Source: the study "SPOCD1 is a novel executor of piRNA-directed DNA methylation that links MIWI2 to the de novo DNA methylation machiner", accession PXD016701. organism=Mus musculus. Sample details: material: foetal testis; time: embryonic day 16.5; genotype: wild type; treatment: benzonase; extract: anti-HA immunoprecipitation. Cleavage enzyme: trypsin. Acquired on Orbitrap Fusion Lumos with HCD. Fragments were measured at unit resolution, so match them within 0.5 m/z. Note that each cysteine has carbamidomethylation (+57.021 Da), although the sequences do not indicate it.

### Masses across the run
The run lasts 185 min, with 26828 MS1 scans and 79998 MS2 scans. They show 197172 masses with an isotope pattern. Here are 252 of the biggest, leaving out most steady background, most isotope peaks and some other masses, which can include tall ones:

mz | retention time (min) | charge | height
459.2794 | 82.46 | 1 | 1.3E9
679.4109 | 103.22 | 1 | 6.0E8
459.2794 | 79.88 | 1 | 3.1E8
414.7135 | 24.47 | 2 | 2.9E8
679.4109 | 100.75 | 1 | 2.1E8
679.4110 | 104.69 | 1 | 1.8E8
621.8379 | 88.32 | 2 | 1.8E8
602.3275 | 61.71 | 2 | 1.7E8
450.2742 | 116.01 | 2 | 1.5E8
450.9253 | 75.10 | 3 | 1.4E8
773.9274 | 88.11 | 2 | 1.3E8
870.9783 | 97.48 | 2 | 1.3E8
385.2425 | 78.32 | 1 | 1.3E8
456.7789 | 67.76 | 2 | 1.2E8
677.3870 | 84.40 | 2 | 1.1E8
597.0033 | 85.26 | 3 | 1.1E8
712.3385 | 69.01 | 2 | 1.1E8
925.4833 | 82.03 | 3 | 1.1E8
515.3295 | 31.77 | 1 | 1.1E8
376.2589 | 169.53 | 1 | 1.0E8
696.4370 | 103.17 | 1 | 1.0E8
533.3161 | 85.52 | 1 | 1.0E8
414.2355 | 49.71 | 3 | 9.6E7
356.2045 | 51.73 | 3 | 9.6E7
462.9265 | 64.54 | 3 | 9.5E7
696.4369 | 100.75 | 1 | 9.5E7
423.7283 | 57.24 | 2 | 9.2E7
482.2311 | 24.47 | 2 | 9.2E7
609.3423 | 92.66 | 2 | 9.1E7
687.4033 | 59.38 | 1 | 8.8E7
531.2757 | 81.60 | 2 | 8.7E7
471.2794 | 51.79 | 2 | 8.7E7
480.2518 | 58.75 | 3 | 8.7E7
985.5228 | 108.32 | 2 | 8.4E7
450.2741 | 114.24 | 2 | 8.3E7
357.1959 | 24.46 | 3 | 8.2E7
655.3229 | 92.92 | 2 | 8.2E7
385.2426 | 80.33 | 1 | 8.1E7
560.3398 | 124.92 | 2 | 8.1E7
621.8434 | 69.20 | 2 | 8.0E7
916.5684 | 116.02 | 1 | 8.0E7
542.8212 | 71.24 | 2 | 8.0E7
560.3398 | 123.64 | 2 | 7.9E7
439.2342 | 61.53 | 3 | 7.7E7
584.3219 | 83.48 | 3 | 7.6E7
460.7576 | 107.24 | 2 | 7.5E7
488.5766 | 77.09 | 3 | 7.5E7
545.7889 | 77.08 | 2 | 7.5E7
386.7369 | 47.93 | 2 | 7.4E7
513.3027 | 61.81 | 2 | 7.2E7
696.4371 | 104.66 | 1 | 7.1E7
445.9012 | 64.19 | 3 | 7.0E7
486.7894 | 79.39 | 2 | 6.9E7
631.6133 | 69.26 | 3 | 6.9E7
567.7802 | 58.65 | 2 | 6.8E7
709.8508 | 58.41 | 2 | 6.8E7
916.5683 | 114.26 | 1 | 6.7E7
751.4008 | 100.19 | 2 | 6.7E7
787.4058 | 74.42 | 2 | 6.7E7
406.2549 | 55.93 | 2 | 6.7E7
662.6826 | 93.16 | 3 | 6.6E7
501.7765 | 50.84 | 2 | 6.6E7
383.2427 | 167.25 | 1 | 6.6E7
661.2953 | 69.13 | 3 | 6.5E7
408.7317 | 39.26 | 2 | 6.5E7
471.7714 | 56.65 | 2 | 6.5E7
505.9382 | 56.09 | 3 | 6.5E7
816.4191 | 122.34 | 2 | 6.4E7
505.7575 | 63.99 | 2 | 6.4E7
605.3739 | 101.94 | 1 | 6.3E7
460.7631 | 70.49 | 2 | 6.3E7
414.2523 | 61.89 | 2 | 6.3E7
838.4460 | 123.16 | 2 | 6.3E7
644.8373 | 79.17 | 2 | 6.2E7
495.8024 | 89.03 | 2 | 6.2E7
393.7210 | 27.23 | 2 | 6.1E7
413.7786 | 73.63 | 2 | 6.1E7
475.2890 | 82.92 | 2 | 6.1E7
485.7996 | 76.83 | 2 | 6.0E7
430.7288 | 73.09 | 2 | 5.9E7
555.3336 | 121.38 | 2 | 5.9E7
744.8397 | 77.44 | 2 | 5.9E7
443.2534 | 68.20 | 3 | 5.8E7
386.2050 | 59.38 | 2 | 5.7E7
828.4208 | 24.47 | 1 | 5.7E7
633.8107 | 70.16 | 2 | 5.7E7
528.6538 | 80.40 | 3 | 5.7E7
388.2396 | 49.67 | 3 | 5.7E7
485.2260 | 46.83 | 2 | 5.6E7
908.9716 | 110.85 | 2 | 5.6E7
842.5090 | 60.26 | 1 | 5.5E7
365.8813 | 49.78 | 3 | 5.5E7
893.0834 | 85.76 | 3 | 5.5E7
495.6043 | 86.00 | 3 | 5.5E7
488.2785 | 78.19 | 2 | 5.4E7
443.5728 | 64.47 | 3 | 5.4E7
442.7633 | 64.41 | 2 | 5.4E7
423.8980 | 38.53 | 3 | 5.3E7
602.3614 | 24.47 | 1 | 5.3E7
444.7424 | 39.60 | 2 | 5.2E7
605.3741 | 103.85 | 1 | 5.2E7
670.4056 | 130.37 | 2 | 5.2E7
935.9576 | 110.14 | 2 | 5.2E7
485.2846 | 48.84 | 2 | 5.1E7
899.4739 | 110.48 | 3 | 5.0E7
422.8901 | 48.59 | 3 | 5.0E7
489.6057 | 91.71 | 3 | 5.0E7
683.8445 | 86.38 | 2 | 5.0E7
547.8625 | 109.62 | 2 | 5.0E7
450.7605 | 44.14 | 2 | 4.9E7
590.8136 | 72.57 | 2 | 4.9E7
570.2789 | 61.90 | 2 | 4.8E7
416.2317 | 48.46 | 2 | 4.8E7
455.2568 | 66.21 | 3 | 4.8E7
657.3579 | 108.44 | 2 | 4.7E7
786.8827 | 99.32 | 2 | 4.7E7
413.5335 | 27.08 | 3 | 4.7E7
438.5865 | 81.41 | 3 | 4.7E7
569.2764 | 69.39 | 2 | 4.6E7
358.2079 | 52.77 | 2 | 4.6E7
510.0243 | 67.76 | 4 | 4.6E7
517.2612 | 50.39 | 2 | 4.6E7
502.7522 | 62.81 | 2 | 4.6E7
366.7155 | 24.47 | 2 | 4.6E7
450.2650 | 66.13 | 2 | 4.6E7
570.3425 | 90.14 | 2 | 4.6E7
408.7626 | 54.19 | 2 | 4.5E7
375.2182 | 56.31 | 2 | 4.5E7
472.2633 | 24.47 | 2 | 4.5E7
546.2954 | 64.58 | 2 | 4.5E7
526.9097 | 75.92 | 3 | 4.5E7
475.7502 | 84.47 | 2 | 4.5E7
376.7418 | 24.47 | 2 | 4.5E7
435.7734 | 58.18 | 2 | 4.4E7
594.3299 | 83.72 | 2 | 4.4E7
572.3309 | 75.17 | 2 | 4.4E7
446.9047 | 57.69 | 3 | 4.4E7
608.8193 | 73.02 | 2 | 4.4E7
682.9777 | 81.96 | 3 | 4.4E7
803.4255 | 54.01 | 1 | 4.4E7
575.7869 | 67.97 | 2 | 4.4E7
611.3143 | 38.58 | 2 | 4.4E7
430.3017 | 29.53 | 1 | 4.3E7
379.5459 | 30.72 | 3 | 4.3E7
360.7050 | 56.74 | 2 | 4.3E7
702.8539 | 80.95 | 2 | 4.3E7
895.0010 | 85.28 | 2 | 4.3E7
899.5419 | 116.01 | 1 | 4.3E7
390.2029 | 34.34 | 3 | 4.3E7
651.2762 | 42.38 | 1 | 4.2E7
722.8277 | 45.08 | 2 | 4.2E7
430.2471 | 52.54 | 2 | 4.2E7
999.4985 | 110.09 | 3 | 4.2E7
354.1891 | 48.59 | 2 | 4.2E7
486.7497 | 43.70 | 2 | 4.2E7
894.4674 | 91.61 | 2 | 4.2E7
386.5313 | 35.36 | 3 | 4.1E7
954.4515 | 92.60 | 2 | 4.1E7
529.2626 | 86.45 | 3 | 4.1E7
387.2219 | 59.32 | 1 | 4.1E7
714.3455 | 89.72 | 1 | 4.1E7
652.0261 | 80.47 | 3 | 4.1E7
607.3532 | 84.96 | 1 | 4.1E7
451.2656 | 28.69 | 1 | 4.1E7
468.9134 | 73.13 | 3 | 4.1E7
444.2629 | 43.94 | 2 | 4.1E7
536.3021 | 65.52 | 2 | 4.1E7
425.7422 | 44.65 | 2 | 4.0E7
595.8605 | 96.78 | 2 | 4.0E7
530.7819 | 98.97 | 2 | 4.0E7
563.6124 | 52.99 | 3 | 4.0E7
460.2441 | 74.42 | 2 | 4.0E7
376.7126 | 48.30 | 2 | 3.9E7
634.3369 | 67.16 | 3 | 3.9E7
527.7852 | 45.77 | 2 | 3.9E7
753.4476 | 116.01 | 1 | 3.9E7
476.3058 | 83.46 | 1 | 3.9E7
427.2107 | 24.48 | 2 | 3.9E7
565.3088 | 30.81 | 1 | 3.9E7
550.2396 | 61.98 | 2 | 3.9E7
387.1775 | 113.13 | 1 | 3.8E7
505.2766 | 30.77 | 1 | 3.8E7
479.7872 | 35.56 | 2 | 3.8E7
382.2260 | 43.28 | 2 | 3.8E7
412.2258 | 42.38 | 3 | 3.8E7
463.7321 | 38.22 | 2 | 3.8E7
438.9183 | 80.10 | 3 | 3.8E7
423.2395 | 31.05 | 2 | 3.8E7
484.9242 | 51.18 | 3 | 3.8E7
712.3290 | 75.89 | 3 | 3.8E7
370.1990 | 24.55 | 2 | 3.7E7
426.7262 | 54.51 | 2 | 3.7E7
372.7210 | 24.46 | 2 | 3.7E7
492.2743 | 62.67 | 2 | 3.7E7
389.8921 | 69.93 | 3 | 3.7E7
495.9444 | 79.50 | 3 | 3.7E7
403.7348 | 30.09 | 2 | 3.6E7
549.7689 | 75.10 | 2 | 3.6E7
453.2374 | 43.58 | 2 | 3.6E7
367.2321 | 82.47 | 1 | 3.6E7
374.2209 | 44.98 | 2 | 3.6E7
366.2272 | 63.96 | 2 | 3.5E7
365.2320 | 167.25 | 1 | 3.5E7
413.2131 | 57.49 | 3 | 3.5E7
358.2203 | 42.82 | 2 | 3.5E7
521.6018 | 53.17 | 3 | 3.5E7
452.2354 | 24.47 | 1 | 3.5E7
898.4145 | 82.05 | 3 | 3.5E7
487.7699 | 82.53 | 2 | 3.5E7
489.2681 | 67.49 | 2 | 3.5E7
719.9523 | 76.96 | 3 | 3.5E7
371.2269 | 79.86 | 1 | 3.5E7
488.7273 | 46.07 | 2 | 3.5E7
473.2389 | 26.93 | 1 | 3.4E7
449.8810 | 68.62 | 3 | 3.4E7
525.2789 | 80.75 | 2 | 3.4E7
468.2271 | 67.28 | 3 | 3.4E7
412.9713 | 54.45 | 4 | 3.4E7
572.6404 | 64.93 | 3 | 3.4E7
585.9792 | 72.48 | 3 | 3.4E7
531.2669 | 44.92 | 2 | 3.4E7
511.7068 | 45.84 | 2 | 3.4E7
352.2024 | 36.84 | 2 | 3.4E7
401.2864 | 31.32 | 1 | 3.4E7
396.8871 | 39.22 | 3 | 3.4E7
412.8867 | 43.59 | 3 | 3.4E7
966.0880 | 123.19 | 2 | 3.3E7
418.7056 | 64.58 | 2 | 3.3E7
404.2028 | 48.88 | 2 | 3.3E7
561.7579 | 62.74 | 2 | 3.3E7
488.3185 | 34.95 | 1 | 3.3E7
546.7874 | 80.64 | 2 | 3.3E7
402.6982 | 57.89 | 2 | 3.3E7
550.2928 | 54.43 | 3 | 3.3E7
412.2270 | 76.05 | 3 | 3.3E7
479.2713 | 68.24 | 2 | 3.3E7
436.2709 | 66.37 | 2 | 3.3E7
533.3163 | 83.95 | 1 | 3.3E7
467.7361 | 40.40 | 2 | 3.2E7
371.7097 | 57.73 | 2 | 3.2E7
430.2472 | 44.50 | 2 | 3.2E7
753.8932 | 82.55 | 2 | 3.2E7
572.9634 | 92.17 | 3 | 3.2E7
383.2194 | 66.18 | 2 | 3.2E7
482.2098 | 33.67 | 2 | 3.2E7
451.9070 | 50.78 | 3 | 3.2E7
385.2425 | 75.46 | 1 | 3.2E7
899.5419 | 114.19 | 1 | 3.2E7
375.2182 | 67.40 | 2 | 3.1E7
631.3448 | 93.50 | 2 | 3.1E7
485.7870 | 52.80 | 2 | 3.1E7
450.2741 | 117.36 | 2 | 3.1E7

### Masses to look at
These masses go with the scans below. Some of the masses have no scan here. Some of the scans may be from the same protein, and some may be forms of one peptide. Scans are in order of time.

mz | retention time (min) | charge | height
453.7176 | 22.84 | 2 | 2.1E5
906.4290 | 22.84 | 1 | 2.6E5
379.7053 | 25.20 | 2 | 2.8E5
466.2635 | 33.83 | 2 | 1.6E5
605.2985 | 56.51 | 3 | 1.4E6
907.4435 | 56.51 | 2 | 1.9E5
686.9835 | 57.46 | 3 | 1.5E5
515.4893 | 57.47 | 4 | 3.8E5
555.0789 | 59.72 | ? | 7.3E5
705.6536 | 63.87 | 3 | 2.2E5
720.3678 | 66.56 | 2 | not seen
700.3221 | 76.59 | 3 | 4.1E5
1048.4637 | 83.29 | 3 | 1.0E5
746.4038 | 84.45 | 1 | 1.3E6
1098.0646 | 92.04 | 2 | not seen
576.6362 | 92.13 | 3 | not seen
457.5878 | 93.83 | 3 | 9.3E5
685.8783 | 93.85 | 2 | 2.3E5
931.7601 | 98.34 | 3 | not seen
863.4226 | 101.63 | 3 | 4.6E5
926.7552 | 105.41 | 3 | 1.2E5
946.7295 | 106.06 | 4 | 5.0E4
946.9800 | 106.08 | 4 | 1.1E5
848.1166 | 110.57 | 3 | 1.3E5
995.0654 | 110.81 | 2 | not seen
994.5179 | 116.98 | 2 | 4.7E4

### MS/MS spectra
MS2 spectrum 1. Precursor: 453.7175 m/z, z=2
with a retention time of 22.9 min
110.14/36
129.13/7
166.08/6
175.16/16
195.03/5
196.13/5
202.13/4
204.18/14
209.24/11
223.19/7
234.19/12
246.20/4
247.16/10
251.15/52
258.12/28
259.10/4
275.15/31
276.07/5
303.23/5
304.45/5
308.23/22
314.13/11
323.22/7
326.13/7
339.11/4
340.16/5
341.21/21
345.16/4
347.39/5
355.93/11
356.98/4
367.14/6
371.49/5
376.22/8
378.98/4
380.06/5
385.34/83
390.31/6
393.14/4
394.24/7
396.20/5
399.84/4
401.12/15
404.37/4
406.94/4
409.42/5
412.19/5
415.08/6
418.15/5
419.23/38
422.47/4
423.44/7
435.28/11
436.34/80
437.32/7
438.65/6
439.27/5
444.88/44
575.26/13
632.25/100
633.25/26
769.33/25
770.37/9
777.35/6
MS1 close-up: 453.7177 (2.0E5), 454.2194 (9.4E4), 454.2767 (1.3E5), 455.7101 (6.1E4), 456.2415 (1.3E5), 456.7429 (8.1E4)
Assignments: 632.25: y7, 385.34: y8 2+, 444.88: parent-H2O 2+, 275.15: b2, 258.12: b2-NH3 or b6-H2O 2+, 633.25: y7 isotope, 769.33: y8, 175.16: y1, 575.26: y6, 314.13: b3-H2O, 247.16: a2, 770.37: y8 isotope, 303.23: y2, 418.15: a5
Rank 1: HHGGGSAQR
Match confidence: high
Protein: Pre-rRNA-processing protein TSR1 homolog (Tsr1, Q5SWD9)

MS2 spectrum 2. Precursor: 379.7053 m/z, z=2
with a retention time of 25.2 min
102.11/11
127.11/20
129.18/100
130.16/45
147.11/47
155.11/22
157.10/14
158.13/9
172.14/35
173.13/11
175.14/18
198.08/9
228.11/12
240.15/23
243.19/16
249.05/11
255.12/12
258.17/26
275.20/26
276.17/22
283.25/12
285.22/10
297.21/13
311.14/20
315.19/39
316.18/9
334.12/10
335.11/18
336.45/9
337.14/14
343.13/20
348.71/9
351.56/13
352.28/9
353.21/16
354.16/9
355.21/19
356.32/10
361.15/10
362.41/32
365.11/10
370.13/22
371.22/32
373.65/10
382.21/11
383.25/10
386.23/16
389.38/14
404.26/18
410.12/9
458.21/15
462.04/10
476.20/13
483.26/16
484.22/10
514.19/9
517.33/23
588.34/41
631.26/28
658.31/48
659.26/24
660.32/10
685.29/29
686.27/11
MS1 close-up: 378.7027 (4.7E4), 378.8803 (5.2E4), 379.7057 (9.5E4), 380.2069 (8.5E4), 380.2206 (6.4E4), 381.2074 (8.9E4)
Assignments: 129.18: y1-H2O, 147.11: y1, 588.34: y5, 240.15: a3, 355.21: b4, 404.26: y3, 483.26: b5, 337.14: b4-H2O
Rank 1: IGPSQEK
Match confidence: low
Close rivals: GLSPQEK (very low)
More than one peptide fits the precursor and some of the fragments.

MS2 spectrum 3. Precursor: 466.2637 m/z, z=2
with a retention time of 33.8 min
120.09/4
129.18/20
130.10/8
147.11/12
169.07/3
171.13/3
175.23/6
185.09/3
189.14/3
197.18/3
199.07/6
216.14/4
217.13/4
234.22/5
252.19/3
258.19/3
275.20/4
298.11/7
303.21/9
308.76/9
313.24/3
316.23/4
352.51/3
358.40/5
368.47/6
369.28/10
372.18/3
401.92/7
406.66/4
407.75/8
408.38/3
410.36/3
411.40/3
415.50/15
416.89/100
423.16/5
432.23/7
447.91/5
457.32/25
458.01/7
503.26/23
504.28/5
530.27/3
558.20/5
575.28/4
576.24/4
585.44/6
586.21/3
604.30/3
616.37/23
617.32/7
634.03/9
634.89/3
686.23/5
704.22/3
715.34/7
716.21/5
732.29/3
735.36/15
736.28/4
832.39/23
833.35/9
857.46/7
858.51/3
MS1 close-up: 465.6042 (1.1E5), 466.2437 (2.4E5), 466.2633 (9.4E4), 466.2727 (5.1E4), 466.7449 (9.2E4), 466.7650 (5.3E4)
Assignments: 457.32: parent-H2O 2+, 616.37: y5, 503.26: y4, 308.76: y5 2+, 303.21: y2, 715.34: y6, 617.32: y5 isotope, 432.23: y3, 298.11: b3-H2O, 199.07: b2-H2O, 175.23: y1, 504.28: y4 isotope, 316.23: b3, 189.14: a2
Rank 1: ESVLAEKR
Match confidence: high
Protein: Pre-rRNA-processing protein TSR1 homolog (Tsr1, Q5SWD9)

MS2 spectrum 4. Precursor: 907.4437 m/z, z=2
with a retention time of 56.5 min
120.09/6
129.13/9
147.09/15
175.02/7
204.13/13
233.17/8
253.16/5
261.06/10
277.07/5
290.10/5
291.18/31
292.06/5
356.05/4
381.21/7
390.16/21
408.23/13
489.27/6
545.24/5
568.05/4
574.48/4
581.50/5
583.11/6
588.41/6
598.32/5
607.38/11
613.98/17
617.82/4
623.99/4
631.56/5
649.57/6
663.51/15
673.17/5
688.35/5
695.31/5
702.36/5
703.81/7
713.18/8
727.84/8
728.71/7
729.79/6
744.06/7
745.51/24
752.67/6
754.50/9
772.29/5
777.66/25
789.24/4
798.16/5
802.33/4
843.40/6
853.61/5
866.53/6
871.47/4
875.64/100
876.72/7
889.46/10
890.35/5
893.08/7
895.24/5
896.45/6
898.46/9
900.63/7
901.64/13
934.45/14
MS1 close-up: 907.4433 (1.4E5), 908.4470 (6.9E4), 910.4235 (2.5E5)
Assignments: 291.18: y3, 777.66: y15 2+, 390.16: b3-H2O or y4, 613.98: b11 2+, 663.51: b12 2+, 147.09: y1, 934.45: y9, 204.13: y2, 408.23: b3, 261.06: b2, 898.46: parent-H2O 2+, 129.13: y1-H2O, 233.17: a2, 588.41: y6, 489.27: y5
Rank 1: FIM(ox)ESGAKGCEVVVSGK
Match confidence: high
Protein: Small ribosomal subunit protein uS3 (Rps3, P62908)

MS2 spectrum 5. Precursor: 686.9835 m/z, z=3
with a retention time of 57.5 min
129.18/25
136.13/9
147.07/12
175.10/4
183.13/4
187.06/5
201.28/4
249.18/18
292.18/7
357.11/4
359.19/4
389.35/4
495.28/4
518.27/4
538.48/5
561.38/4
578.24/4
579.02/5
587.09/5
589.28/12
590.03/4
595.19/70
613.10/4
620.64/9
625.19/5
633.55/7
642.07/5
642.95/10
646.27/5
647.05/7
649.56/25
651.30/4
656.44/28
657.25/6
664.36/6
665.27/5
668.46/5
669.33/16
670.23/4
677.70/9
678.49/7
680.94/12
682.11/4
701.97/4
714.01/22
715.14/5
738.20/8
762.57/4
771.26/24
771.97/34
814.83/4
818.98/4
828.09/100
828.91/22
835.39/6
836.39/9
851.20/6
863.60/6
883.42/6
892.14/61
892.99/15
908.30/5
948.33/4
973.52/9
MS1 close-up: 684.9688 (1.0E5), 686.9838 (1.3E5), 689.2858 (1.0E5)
Assignments: 828.09: y13 2+, 595.19: y14 3+, 892.14: y14 2+, 656.44: y10 2+, 649.56: y15 3+, 771.26: y12 2+, 714.01: y11 2+, 249.18: a2, 680.94: parent-H2O 3+, 136.13: immonium Y, 973.52: y15 2+, 633.55: b5, 835.39: b7, 668.46: b11 2+, 175.10: y1, 518.27: b4
Rank 1: IYKLDDSSCPRPECYR
Match confidence: fairly high
Protein: Eukaryotic translation initiation factor 2 subunit 3, Y-linked (Eif2s3y, Q9Z0N2)

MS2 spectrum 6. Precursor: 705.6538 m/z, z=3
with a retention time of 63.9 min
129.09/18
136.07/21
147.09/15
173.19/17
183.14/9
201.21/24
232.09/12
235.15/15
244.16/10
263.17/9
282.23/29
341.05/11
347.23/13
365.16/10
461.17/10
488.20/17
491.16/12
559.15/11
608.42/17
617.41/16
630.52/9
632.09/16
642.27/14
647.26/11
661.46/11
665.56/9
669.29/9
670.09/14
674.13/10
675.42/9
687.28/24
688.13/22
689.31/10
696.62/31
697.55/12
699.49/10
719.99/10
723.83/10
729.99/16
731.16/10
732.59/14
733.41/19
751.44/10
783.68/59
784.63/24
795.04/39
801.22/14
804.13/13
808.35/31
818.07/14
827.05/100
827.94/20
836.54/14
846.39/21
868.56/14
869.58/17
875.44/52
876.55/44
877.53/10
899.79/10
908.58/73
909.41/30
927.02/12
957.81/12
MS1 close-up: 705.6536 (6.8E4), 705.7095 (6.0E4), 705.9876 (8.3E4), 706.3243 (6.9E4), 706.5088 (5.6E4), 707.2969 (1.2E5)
Assignments: 827.05: y15 2+, 908.58: y16 2+, 783.68: y14 2+, 282.23: b3-H2O, 201.21: b2, 136.07: immonium Y, 173.19: a2, 836.54: y8, 244.16: y2-H2O, 183.14: b2-H2O
Rank 1: LSVYSTSDCEHGM(ox)ASVISR
Match confidence: high
Protein: Gamma-tubulin complex component 2 (Tubgcp2, Q921G8)

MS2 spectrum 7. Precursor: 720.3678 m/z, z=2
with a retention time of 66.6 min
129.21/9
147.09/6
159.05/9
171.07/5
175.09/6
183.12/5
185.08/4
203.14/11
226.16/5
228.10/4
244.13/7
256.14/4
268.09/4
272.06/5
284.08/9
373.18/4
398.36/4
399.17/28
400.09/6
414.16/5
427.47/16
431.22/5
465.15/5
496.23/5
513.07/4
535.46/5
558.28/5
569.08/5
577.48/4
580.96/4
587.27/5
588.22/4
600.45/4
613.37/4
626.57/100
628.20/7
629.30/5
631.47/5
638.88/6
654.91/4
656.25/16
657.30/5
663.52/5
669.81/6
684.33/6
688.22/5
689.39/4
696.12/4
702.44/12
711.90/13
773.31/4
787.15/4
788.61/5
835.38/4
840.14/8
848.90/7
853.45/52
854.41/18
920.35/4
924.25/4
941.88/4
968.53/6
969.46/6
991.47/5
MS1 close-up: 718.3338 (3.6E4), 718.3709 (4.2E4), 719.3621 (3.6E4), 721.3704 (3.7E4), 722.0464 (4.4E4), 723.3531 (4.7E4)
Assignments: 626.57: y10 2+, 853.45: y7, 854.41: y7 isotope, 427.47: y7 2+, 656.25: a6, 159.05: immonium W, 669.81: y11 2+, 684.33: b6, 968.53: y8, 175.09: y1, 171.07: b2-H2O, 587.27: b5, 272.06: y2, 835.38: y7-H2O, 268.09: b3-H2O
Rank 1: TSPWDPKENLPR
Match confidence: high
Protein: Pre-rRNA-processing protein TSR1 homolog (Tsr1, Q5SWD9)

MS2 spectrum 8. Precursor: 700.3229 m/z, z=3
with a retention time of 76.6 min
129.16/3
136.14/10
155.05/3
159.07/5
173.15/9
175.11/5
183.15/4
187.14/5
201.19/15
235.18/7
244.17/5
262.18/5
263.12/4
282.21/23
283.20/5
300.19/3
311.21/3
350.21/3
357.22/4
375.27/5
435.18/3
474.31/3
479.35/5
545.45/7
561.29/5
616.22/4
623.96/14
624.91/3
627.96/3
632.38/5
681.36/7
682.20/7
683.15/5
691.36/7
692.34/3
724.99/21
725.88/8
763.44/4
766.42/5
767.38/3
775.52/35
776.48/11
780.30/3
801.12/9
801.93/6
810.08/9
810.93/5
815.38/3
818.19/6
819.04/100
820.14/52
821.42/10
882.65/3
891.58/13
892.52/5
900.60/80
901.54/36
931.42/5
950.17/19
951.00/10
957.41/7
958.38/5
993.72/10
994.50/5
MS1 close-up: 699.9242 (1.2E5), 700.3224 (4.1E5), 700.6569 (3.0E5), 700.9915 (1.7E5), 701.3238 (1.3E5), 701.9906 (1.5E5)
Compared with scan 6, this peptide measures about 15.99 Da lighter. Shared peaks include that scan's b2. Shifted by that mass, divided by the ion's charge: that scan's y14 2+ to 775.52, y15 2+ to 819.04, y16 2+ to 900.60.
Assignments: 819.04: y15 2+, 900.60: y16 2+, 775.52: y14 2+, 282.21: b3-H2O, 724.99: y13 2+, 950.17: y17 2+, 201.19: b2, 623.96: y11 2+, 891.58: y16-H2O 2+, 993.72: y18 2+, 136.14: immonium Y, 173.15: a2, 810.08: y15-H2O 2+, 681.36: y12 2+, 957.41: y9, 175.11: y1, 632.38: y6, 479.35: y9 2+, 244.17: y2-H2O, 561.29: y5, 375.27: y3, 262.18: y2, 183.15: b2-H2O, 763.44: y7, 300.19: b3, 474.31: y4
Rank 1: LSVYSTSDCEHGMASVISR
Match confidence: high
Protein: Gamma-tubulin complex component 2 (Tubgcp2, Q921G8)

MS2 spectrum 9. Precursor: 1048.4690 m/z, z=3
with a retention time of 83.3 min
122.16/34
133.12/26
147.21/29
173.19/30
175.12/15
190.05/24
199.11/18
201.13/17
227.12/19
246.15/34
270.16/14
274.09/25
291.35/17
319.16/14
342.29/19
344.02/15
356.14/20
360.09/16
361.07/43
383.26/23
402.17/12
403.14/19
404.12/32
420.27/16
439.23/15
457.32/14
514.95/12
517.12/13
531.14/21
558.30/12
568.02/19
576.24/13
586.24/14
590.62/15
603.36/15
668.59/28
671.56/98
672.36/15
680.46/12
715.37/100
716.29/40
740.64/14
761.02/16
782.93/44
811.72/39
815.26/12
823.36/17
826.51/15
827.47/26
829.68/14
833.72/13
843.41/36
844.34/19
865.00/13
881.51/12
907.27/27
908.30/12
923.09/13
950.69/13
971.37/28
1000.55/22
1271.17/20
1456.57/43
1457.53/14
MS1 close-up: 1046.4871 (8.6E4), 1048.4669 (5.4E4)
Assignments: 715.37: y6, 361.07: b3, 716.29: y6 isotope, 843.41: y7, 404.12: y3, 173.19: a2, 907.27: y14 2+, 1271.17: y20 2+, 844.34: y7 isotope, 568.02: y9 2+, 201.13: b2, 603.36: b5, 175.12: y1, 517.12: y4
Rank 1: SICLEQNTQAWCDNCEKYQPTIQTR
Match confidence: fairly high
Protein: PAN2-PAN3 deadenylation complex catalytic subunit Pan2 (Pan2, Q8BGF7)

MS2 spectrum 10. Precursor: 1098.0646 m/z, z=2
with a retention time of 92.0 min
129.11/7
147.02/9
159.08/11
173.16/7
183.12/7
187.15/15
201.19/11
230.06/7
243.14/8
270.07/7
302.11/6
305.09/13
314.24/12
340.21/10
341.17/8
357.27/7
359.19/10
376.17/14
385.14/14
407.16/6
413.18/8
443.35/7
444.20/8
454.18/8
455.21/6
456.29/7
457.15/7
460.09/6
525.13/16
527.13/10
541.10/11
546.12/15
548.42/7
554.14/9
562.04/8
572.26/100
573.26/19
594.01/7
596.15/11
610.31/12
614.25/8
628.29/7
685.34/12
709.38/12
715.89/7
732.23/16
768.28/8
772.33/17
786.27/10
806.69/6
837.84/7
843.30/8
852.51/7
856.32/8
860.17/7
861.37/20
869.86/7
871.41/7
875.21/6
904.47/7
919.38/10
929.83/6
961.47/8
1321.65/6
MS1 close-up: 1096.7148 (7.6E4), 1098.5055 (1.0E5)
Assignments: 572.26: y6, 861.37: y18-H2O 2+, 573.26: y6 isotope, 772.33: y8, 525.13: b6-H2O, 376.17: y4, 385.14: b4, 305.09: y3, 314.24: b3, 685.34: y7 or b8, 596.15: b7-H2O, 201.19: b2, 359.19: y4-NH3, 786.27: b9, 919.38: y9, 554.14: y11 2+ or y6-H2O, 147.02: y1, 614.25: b7, 768.28: b9-H2O, 173.16: a2, 357.27: a4, 457.15: y5-H2O, 129.11: y1-H2O, 456.29: b5, 183.12: b2-H2O
Rank 1: AELAASAATSNTTSFSIPVAASK
Match confidence: high
Protein: Gamma-tubulin complex component 2 (Tubgcp2, Q921G8)

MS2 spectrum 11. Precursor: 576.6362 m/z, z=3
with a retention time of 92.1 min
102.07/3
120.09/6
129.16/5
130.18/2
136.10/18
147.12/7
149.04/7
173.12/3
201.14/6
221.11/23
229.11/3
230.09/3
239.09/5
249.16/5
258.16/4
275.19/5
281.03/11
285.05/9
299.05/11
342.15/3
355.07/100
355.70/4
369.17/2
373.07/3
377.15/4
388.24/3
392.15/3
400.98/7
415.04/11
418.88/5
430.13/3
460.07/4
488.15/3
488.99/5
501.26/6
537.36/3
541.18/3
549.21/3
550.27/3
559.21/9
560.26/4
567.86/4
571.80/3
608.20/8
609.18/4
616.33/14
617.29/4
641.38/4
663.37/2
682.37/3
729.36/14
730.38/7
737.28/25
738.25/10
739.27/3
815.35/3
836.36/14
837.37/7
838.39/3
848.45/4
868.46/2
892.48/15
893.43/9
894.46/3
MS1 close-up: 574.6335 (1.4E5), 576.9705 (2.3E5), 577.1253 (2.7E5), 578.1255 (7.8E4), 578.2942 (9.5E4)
Assignments: 737.28: b8, 136.10: immonium Y, 892.48: y7, 836.36: b9, 616.33: y5, 729.36: y6, 738.25: b8 isotope, 893.43: y7 isotope, 608.20: b7, 837.37: b9 isotope, 147.12: y1, 501.26: y4, 275.19: y2, 617.29: y5 isotope, 609.18: b7 isotope, 388.24: y3, 682.37: y12 2+, 369.17: b8 2+
Rank 1: IHGGDGAEVYIDLLQK
Match confidence: high
Protein: Gamma-tubulin complex component 2 (Tubgcp2, Q921G8)

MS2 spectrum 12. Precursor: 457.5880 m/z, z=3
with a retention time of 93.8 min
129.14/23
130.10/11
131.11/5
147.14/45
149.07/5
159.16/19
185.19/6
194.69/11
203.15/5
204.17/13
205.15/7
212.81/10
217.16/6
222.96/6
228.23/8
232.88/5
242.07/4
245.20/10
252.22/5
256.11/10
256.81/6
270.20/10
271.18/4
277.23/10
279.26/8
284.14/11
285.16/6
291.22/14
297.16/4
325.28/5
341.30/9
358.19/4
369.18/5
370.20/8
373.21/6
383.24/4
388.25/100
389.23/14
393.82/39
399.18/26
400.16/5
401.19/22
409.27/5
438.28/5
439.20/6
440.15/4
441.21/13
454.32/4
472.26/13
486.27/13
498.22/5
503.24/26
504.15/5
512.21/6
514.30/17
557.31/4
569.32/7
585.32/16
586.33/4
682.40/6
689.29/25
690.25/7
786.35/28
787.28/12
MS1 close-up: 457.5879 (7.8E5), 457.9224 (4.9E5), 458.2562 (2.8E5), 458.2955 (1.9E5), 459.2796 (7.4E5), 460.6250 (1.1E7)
Assignments: 388.25: y4, 147.14: y1, 393.82: y7 2+, 786.35: y7, 503.24: y5, 689.29: y6, 129.14: y1-H2O, 159.16: immonium W, 585.32: b5, 389.23: y4 isotope, 291.22: y3, 441.21: y8-H2O 2+, 204.17: y2, 472.26: b4, 787.28: y7 isotope, 194.69: y4 2+, 341.30: b3, 370.20: y4-H2O, 228.23: b2, 690.25: y6 isotope, 682.40: b6, 504.15: y5 isotope, 586.33: b5 isotope, 454.32: b4-H2O
Rank 1: VKIMLPWDPSGK
Match confidence: high
Protein: Small ribosomal subunit protein uS3 (Rps3, P62908)

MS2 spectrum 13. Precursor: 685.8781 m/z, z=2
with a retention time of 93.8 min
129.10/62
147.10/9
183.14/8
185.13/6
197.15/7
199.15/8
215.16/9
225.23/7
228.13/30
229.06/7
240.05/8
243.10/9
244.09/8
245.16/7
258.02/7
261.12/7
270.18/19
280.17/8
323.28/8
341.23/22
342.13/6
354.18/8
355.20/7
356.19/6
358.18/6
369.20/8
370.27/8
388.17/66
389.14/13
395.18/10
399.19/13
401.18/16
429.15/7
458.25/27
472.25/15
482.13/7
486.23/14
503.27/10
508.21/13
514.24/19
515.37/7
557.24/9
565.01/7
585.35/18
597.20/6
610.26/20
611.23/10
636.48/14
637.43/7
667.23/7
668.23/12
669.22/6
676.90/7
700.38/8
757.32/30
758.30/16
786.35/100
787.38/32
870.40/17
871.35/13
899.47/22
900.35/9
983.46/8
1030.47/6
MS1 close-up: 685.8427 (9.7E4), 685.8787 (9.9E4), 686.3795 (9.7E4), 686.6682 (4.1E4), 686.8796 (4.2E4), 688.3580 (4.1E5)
Same neutral mass as scan 12, at another charge and at about the same time. The peaks in common include that scan's b2, b3, b4, b5, y1, y4, y5 and y7.
Assignments: 786.35: y7, 388.17: y4, 129.10: y1-H2O, 787.38: y7 isotope, 228.13: b2, 899.47: y8, 341.23: b3, 585.35: b5, 472.25: b4, 636.48: y11 2+, 486.23: y5-NH3, 389.14: y4 isotope, 503.27: y5, 147.10: y1, 900.35: y8 isotope, 983.46: b8, 370.27: y4-H2O, 323.28: b3-H2O, 676.90: parent-H2O 2+, 1030.47: y9
Rank 1: VKIMLPWDPSGK
Match confidence: high
Protein: Small ribosomal subunit protein uS3 (Rps3, P62908)

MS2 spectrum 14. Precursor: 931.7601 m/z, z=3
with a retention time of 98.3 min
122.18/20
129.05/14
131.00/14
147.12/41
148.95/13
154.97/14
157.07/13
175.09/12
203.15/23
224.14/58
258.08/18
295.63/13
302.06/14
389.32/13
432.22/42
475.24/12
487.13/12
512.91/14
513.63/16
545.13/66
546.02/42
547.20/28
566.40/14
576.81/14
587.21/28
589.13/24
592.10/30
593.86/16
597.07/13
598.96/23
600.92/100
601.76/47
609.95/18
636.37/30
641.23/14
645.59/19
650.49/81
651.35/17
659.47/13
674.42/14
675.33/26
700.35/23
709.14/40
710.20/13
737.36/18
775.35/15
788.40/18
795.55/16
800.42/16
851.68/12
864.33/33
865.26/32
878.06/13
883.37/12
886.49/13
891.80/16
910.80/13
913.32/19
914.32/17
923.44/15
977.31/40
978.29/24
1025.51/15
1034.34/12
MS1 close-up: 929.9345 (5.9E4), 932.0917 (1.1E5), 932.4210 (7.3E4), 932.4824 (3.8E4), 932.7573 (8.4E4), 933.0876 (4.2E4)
Assignments: 432.22: y4, 977.31: b8, 709.14: b13 2+, 864.33: b7, 978.29: b8 isotope, 788.40: y15 2+, 609.95: b11 2+, 566.40: b10 2+, 674.42: y6, 659.47: b12 2+, 157.07: y1-H2O, 175.09: y1, 487.13: b4, 1034.34: b9
Rank 1: SM(ox)DHFDDIGPSVVMASPGM(ox)IQNGLSR
Match confidence: fairly high
Close rivals: SM(ox)DHFDDIGPSVVM(ox)ASPGMIQNGLSR (very low)
The peaks do not settle the modification site.
Protein: Cleavage and polyadenylation specificity factor subunit 3 (Cpsf3, Q9QXK7)

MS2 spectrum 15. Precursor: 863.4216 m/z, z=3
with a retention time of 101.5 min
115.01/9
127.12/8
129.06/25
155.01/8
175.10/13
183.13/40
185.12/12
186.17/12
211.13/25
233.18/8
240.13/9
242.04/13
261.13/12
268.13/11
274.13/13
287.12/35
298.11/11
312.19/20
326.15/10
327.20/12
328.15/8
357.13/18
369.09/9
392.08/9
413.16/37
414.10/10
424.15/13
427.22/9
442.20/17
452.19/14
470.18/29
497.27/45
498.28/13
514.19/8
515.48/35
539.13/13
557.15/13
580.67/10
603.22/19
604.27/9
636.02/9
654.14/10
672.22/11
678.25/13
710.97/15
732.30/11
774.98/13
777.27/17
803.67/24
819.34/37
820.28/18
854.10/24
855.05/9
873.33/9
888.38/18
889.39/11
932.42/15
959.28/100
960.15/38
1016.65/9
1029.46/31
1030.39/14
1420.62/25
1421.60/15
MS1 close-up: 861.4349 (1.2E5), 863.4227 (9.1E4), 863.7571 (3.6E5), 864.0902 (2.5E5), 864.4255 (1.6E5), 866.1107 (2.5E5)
Assignments: 959.28: y17 2+, 819.34: y7, 515.48: y9 2+, 1029.46: y9, 470.18: b5, 1420.62: y12, 803.67: y14 2+, 854.10: y15 2+, 603.22: y5, 820.28: y7 isotope, 357.13: b4, 777.27: y21 3+, 1421.60: y12 isotope, 932.42: y8, 710.97: y12 2+, 1030.39: y9 isotope, 452.19: b5-H2O, 274.13: y2, 539.13: b6-H2O, 557.15: b6, 678.25: y18 3+, 175.10: y1, 242.04: b3-H2O, 774.98: y13 2+, 672.22: b7, 732.30: y6, 654.14: b7-H2O, 604.27: y5 isotope, 1016.65: y18 2+, 514.19: y4-H2O
Rank 1: DSGPLSDPITGKPYMPLSEAEEVR
Match confidence: high
Protein: ATP-dependent RNA helicase DHX30 (Dhx30, Q99PU8)

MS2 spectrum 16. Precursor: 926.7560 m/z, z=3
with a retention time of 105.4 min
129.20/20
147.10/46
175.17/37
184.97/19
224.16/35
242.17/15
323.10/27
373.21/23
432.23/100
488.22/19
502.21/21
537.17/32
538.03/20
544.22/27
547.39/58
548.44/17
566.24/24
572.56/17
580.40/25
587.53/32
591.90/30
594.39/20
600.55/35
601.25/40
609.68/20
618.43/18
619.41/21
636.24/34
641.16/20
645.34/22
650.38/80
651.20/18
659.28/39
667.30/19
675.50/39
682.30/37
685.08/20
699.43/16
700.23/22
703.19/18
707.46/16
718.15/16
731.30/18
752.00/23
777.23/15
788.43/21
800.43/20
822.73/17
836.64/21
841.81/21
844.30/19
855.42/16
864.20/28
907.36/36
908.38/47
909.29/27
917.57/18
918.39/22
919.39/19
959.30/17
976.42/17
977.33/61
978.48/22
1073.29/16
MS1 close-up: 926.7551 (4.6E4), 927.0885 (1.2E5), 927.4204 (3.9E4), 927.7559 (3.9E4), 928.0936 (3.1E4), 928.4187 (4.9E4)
Against scan 14, this peptide measures about 15.01 Da lighter. Recurring here: that scan's b7, b8, b10 2+, b11 2+, b12 2+, y1 and y4.
Assignments: 432.23: y4, 977.33: b8, 547.39: y5, 675.50: y6, 659.28: b12 2+, 682.30: y13 2+, 175.17: y1, 864.20: b7, 566.24: b10 2+, 978.48: b8 isotope, 788.43: y7, 609.68: b11 2+, 731.30: b6-H2O or y14 2+, 548.44: y5 isotope, 976.42: y9, 1073.29: y21 2+
Rank 1: SM(ox)DHFDDIGPSVVMASPGMIQN(deam)GLSR
Match confidence: high
Protein: Cleavage and polyadenylation specificity factor subunit 3 (Cpsf3, Q9QXK7)

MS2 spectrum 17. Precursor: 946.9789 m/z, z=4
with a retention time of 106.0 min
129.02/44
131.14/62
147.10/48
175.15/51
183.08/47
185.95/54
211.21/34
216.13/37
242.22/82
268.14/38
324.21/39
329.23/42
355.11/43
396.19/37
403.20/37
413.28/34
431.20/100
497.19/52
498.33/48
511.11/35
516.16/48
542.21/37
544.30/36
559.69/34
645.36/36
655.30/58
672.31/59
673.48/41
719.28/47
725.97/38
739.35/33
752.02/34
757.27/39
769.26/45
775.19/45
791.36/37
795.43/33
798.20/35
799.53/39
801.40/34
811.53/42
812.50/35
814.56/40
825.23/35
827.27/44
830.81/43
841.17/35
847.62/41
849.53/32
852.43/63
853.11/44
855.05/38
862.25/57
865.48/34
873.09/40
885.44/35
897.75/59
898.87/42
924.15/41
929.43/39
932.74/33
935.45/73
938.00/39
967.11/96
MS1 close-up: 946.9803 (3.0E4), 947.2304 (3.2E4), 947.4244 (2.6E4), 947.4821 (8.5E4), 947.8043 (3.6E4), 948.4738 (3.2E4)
Assignments: 967.11: y17 2+, 242.22: b2, 672.31: b6, 175.15: y1, 329.23: b3, 403.20: y3
Rank 1: LQSDDILPLGKDSGPLSDPITGKPYM(ox)PLSEAEEVR isolated at M+1
Match confidence: fairly high
Protein: ATP-dependent RNA helicase DHX30 (Dhx30, Q99PU8)

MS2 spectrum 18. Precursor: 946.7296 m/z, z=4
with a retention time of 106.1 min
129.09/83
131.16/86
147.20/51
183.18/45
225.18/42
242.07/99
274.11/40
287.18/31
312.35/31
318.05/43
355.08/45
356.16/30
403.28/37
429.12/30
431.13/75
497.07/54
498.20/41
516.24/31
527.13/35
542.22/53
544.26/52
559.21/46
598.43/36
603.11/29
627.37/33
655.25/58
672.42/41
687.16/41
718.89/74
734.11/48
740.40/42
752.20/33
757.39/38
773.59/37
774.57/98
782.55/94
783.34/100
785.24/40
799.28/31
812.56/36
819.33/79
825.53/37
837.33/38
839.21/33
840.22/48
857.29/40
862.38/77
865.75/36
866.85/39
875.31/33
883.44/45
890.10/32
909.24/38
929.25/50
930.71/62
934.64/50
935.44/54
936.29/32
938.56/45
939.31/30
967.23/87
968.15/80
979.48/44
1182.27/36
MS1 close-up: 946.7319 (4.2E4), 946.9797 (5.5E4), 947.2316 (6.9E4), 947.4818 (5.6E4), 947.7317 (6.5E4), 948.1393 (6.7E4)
Against scan 15, this peptide measures about 1195.65 Da heavier. Recurring here: scan 15's y2, y5 and y7.
Assignments: 242.07: b2, 967.23: y17 2+, 819.33: y7, 930.71: y26 3+, 559.21: b5, 672.42: b6, 785.24: b7, 274.11: y2, 825.53: b16 2+, 403.28: y3, 603.11: y5
Rank 1: LQSDDILPLGKDSGPLSDPITGKPYM(ox)PLSEAEEVR
Match confidence: fairly high
Protein: ATP-dependent RNA helicase DHX30 (Dhx30, Q99PU8)

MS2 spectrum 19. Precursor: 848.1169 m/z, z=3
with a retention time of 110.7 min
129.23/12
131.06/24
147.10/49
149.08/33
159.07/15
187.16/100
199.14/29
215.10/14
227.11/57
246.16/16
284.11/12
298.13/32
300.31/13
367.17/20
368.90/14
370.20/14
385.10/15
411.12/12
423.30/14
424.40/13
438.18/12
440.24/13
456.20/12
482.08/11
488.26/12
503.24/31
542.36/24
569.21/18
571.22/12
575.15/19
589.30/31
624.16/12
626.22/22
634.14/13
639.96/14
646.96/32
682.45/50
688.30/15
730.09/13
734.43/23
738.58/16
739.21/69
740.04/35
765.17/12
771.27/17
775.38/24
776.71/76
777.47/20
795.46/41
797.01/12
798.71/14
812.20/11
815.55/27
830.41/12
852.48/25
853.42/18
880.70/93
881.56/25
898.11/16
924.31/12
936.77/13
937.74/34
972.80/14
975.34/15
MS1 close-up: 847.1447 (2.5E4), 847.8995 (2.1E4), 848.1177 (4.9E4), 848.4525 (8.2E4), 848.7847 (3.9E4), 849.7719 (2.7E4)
Assignments: 187.16: a2, 880.70: y18 2+, 776.71: y24 3+, 739.21: y15 2+, 682.45: y14 2+, 795.46: y16 2+, 646.96: y13 2+, 503.24: y5, 589.30: y12 2+, 775.38: y8, 626.22: b13 2+, 246.16: y2, 975.34: y10, 688.30: y7, 215.10: b2, 972.80: y20 2+, 423.30: b4-H2O, 284.11: a3
Rank 1: TIPEASALGLILADSDEASGKGSLAR
Match confidence: high
Protein: PAN2-PAN3 deadenylation complex catalytic subunit Pan2 (Pan2, Q8BGF7)

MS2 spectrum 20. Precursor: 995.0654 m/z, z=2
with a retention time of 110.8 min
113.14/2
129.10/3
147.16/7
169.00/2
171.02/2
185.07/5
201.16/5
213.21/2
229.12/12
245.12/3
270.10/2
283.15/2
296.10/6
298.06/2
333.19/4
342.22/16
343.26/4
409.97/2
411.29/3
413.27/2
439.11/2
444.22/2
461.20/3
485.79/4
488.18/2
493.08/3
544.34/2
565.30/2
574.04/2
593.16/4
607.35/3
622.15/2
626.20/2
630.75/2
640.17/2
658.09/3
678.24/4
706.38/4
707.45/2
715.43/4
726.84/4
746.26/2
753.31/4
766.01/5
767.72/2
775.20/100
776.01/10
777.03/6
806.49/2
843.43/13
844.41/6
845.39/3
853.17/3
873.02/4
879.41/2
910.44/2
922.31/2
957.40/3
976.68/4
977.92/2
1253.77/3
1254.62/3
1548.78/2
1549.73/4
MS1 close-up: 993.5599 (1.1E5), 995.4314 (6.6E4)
Assignments: 775.20: y15 2+, 342.22: b3, 843.43: y8, 229.12: b2, 147.16: y1, 844.41: y8 isotope, 201.16: a2, 333.19: y3, 607.35: a6, 1253.77: y12, 129.10: y1-H2O, 461.20: y4, 1254.62: y12 isotope, 413.27: a4, 444.22: y4-NH3, 1548.78: y15
Rank 1: VELVPPTPAEIPTAIQSVK
Match confidence: high
Protein: ATP synthase F(0) complex subunit g, mitochondrial (Atp5mg, Q9CPQ8)

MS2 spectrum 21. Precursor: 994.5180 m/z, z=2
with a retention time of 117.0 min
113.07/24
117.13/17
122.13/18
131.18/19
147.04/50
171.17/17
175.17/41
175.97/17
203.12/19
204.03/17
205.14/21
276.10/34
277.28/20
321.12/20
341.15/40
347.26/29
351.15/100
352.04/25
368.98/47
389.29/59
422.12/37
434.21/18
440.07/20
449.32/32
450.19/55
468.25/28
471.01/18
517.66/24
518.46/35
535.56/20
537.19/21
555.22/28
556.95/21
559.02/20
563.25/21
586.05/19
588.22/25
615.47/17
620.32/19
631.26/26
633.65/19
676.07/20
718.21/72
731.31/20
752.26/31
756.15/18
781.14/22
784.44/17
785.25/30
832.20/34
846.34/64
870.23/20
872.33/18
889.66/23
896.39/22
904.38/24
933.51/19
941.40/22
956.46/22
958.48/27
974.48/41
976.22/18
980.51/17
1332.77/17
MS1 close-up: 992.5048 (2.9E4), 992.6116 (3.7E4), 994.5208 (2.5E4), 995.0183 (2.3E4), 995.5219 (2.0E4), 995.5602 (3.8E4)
Assignments: 351.15: b4-H2O, 718.21: y6, 846.34: y7, 389.29: y3, 450.19: b5-H2O, 368.98: b4, 974.48: y8, 175.17: y1, 341.15: a4, 518.46: y4, 276.10: y2, 468.25: b5, 555.22: b6, 631.26: y5, 956.46: y8-H2O, 537.19: b6-H2O, 440.07: a5, 1332.77: y12
Rank 1: (pyro)-QLGSVSTGSTLQQSLELTR
Match confidence: high
Protein: Gamma-tubulin complex component 2 (Tubgcp2, Q921G8)

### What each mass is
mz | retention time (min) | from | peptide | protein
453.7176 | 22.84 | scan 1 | HHGGGSAQR | Tsr1
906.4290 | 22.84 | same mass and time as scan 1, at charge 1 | HHGGGSAQR | Tsr1
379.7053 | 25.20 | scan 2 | IGPSQEK (uncertain) | -
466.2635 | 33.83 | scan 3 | ESVLAEKR | Tsr1
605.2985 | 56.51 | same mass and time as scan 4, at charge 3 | FIM(ox)ESGAKGCEVVVSGK | Rps3
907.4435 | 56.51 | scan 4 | FIM(ox)ESGAKGCEVVVSGK | Rps3
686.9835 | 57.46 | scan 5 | IYKLDDSSCPRPECYR | Eif2s3y
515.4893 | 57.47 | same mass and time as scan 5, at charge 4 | IYKLDDSSCPRPECYR | Eif2s3y
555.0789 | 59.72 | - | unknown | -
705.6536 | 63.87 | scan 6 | LSVYSTSDCEHGM(ox)ASVISR | Tubgcp2
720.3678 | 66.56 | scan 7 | TSPWDPKENLPR | Tsr1
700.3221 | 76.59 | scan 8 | LSVYSTSDCEHGMASVISR | Tubgcp2
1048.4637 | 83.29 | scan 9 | SICLEQNTQAWCDNCEKYQPTIQTR | Pan2
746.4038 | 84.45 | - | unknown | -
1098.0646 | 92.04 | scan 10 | AELAASAATSNTTSFSIPVAASK | Tubgcp2
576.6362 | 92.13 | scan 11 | IHGGDGAEVYIDLLQK | Tubgcp2
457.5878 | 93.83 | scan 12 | VKIMLPWDPSGK | Rps3
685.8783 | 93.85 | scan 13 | VKIMLPWDPSGK | Rps3
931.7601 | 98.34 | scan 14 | SM(ox)DHFDDIGPSVVMASPGM(ox)IQNGLSR (site uncertain) | Cpsf3
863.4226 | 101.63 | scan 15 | DSGPLSDPITGKPYMPLSEAEEVR | Dhx30
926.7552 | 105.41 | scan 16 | SM(ox)DHFDDIGPSVVMASPGMIQN(deam)GLSR | Cpsf3
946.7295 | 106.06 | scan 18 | LQSDDILPLGKDSGPLSDPITGKPYM(ox)PLSEAEEVR | Dhx30
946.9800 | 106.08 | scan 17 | LQSDDILPLGKDSGPLSDPITGKPYM(ox)PLSEAEEVR isolated at M+1 | Dhx30
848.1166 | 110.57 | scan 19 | TIPEASALGLILADSDEASGKGSLAR | Pan2
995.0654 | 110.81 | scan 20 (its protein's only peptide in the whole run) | VELVPPTPAEIPTAIQSVK | Atp5mg (rests on one peptide)
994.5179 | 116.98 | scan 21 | (pyro)-QLGSVSTGSTLQQSLELTR | Tubgcp2

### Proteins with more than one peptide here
- Scans 1, 3 and 7: 3 peptides of Pre-rRNA-processing protein TSR1 homolog (Tsr1, Q5SWD9). These scans cover residues 21-29, 66-73 and 510-521 of its 803 residues.
- Scans 4, 12 and 13: 2 peptides of Small ribosomal subunit protein uS3 (Rps3, P62908). These scans cover residues 125-141 and 186-197 of its 243 residues.
- Scans 6, 8, 10, 11 and 21: 4 peptides of Gamma-tubulin complex component 2 (Tubgcp2, Q921G8). These scans cover residues 19-34, 106-128, 140-158 and 843-861 of its 905 residues.
- Scans 9 and 19: 2 peptides of PAN2-PAN3 deadenylation complex catalytic subunit Pan2 (Pan2, Q8BGF7). These scans cover residues 585-610 and 702-726 of its 1200 residues.
- Scans 15, 17 and 18: 2 peptides of ATP-dependent RNA helicase DHX30 (Dhx30, Q99PU8). These scans cover residues 401-435 of its 1217 residues.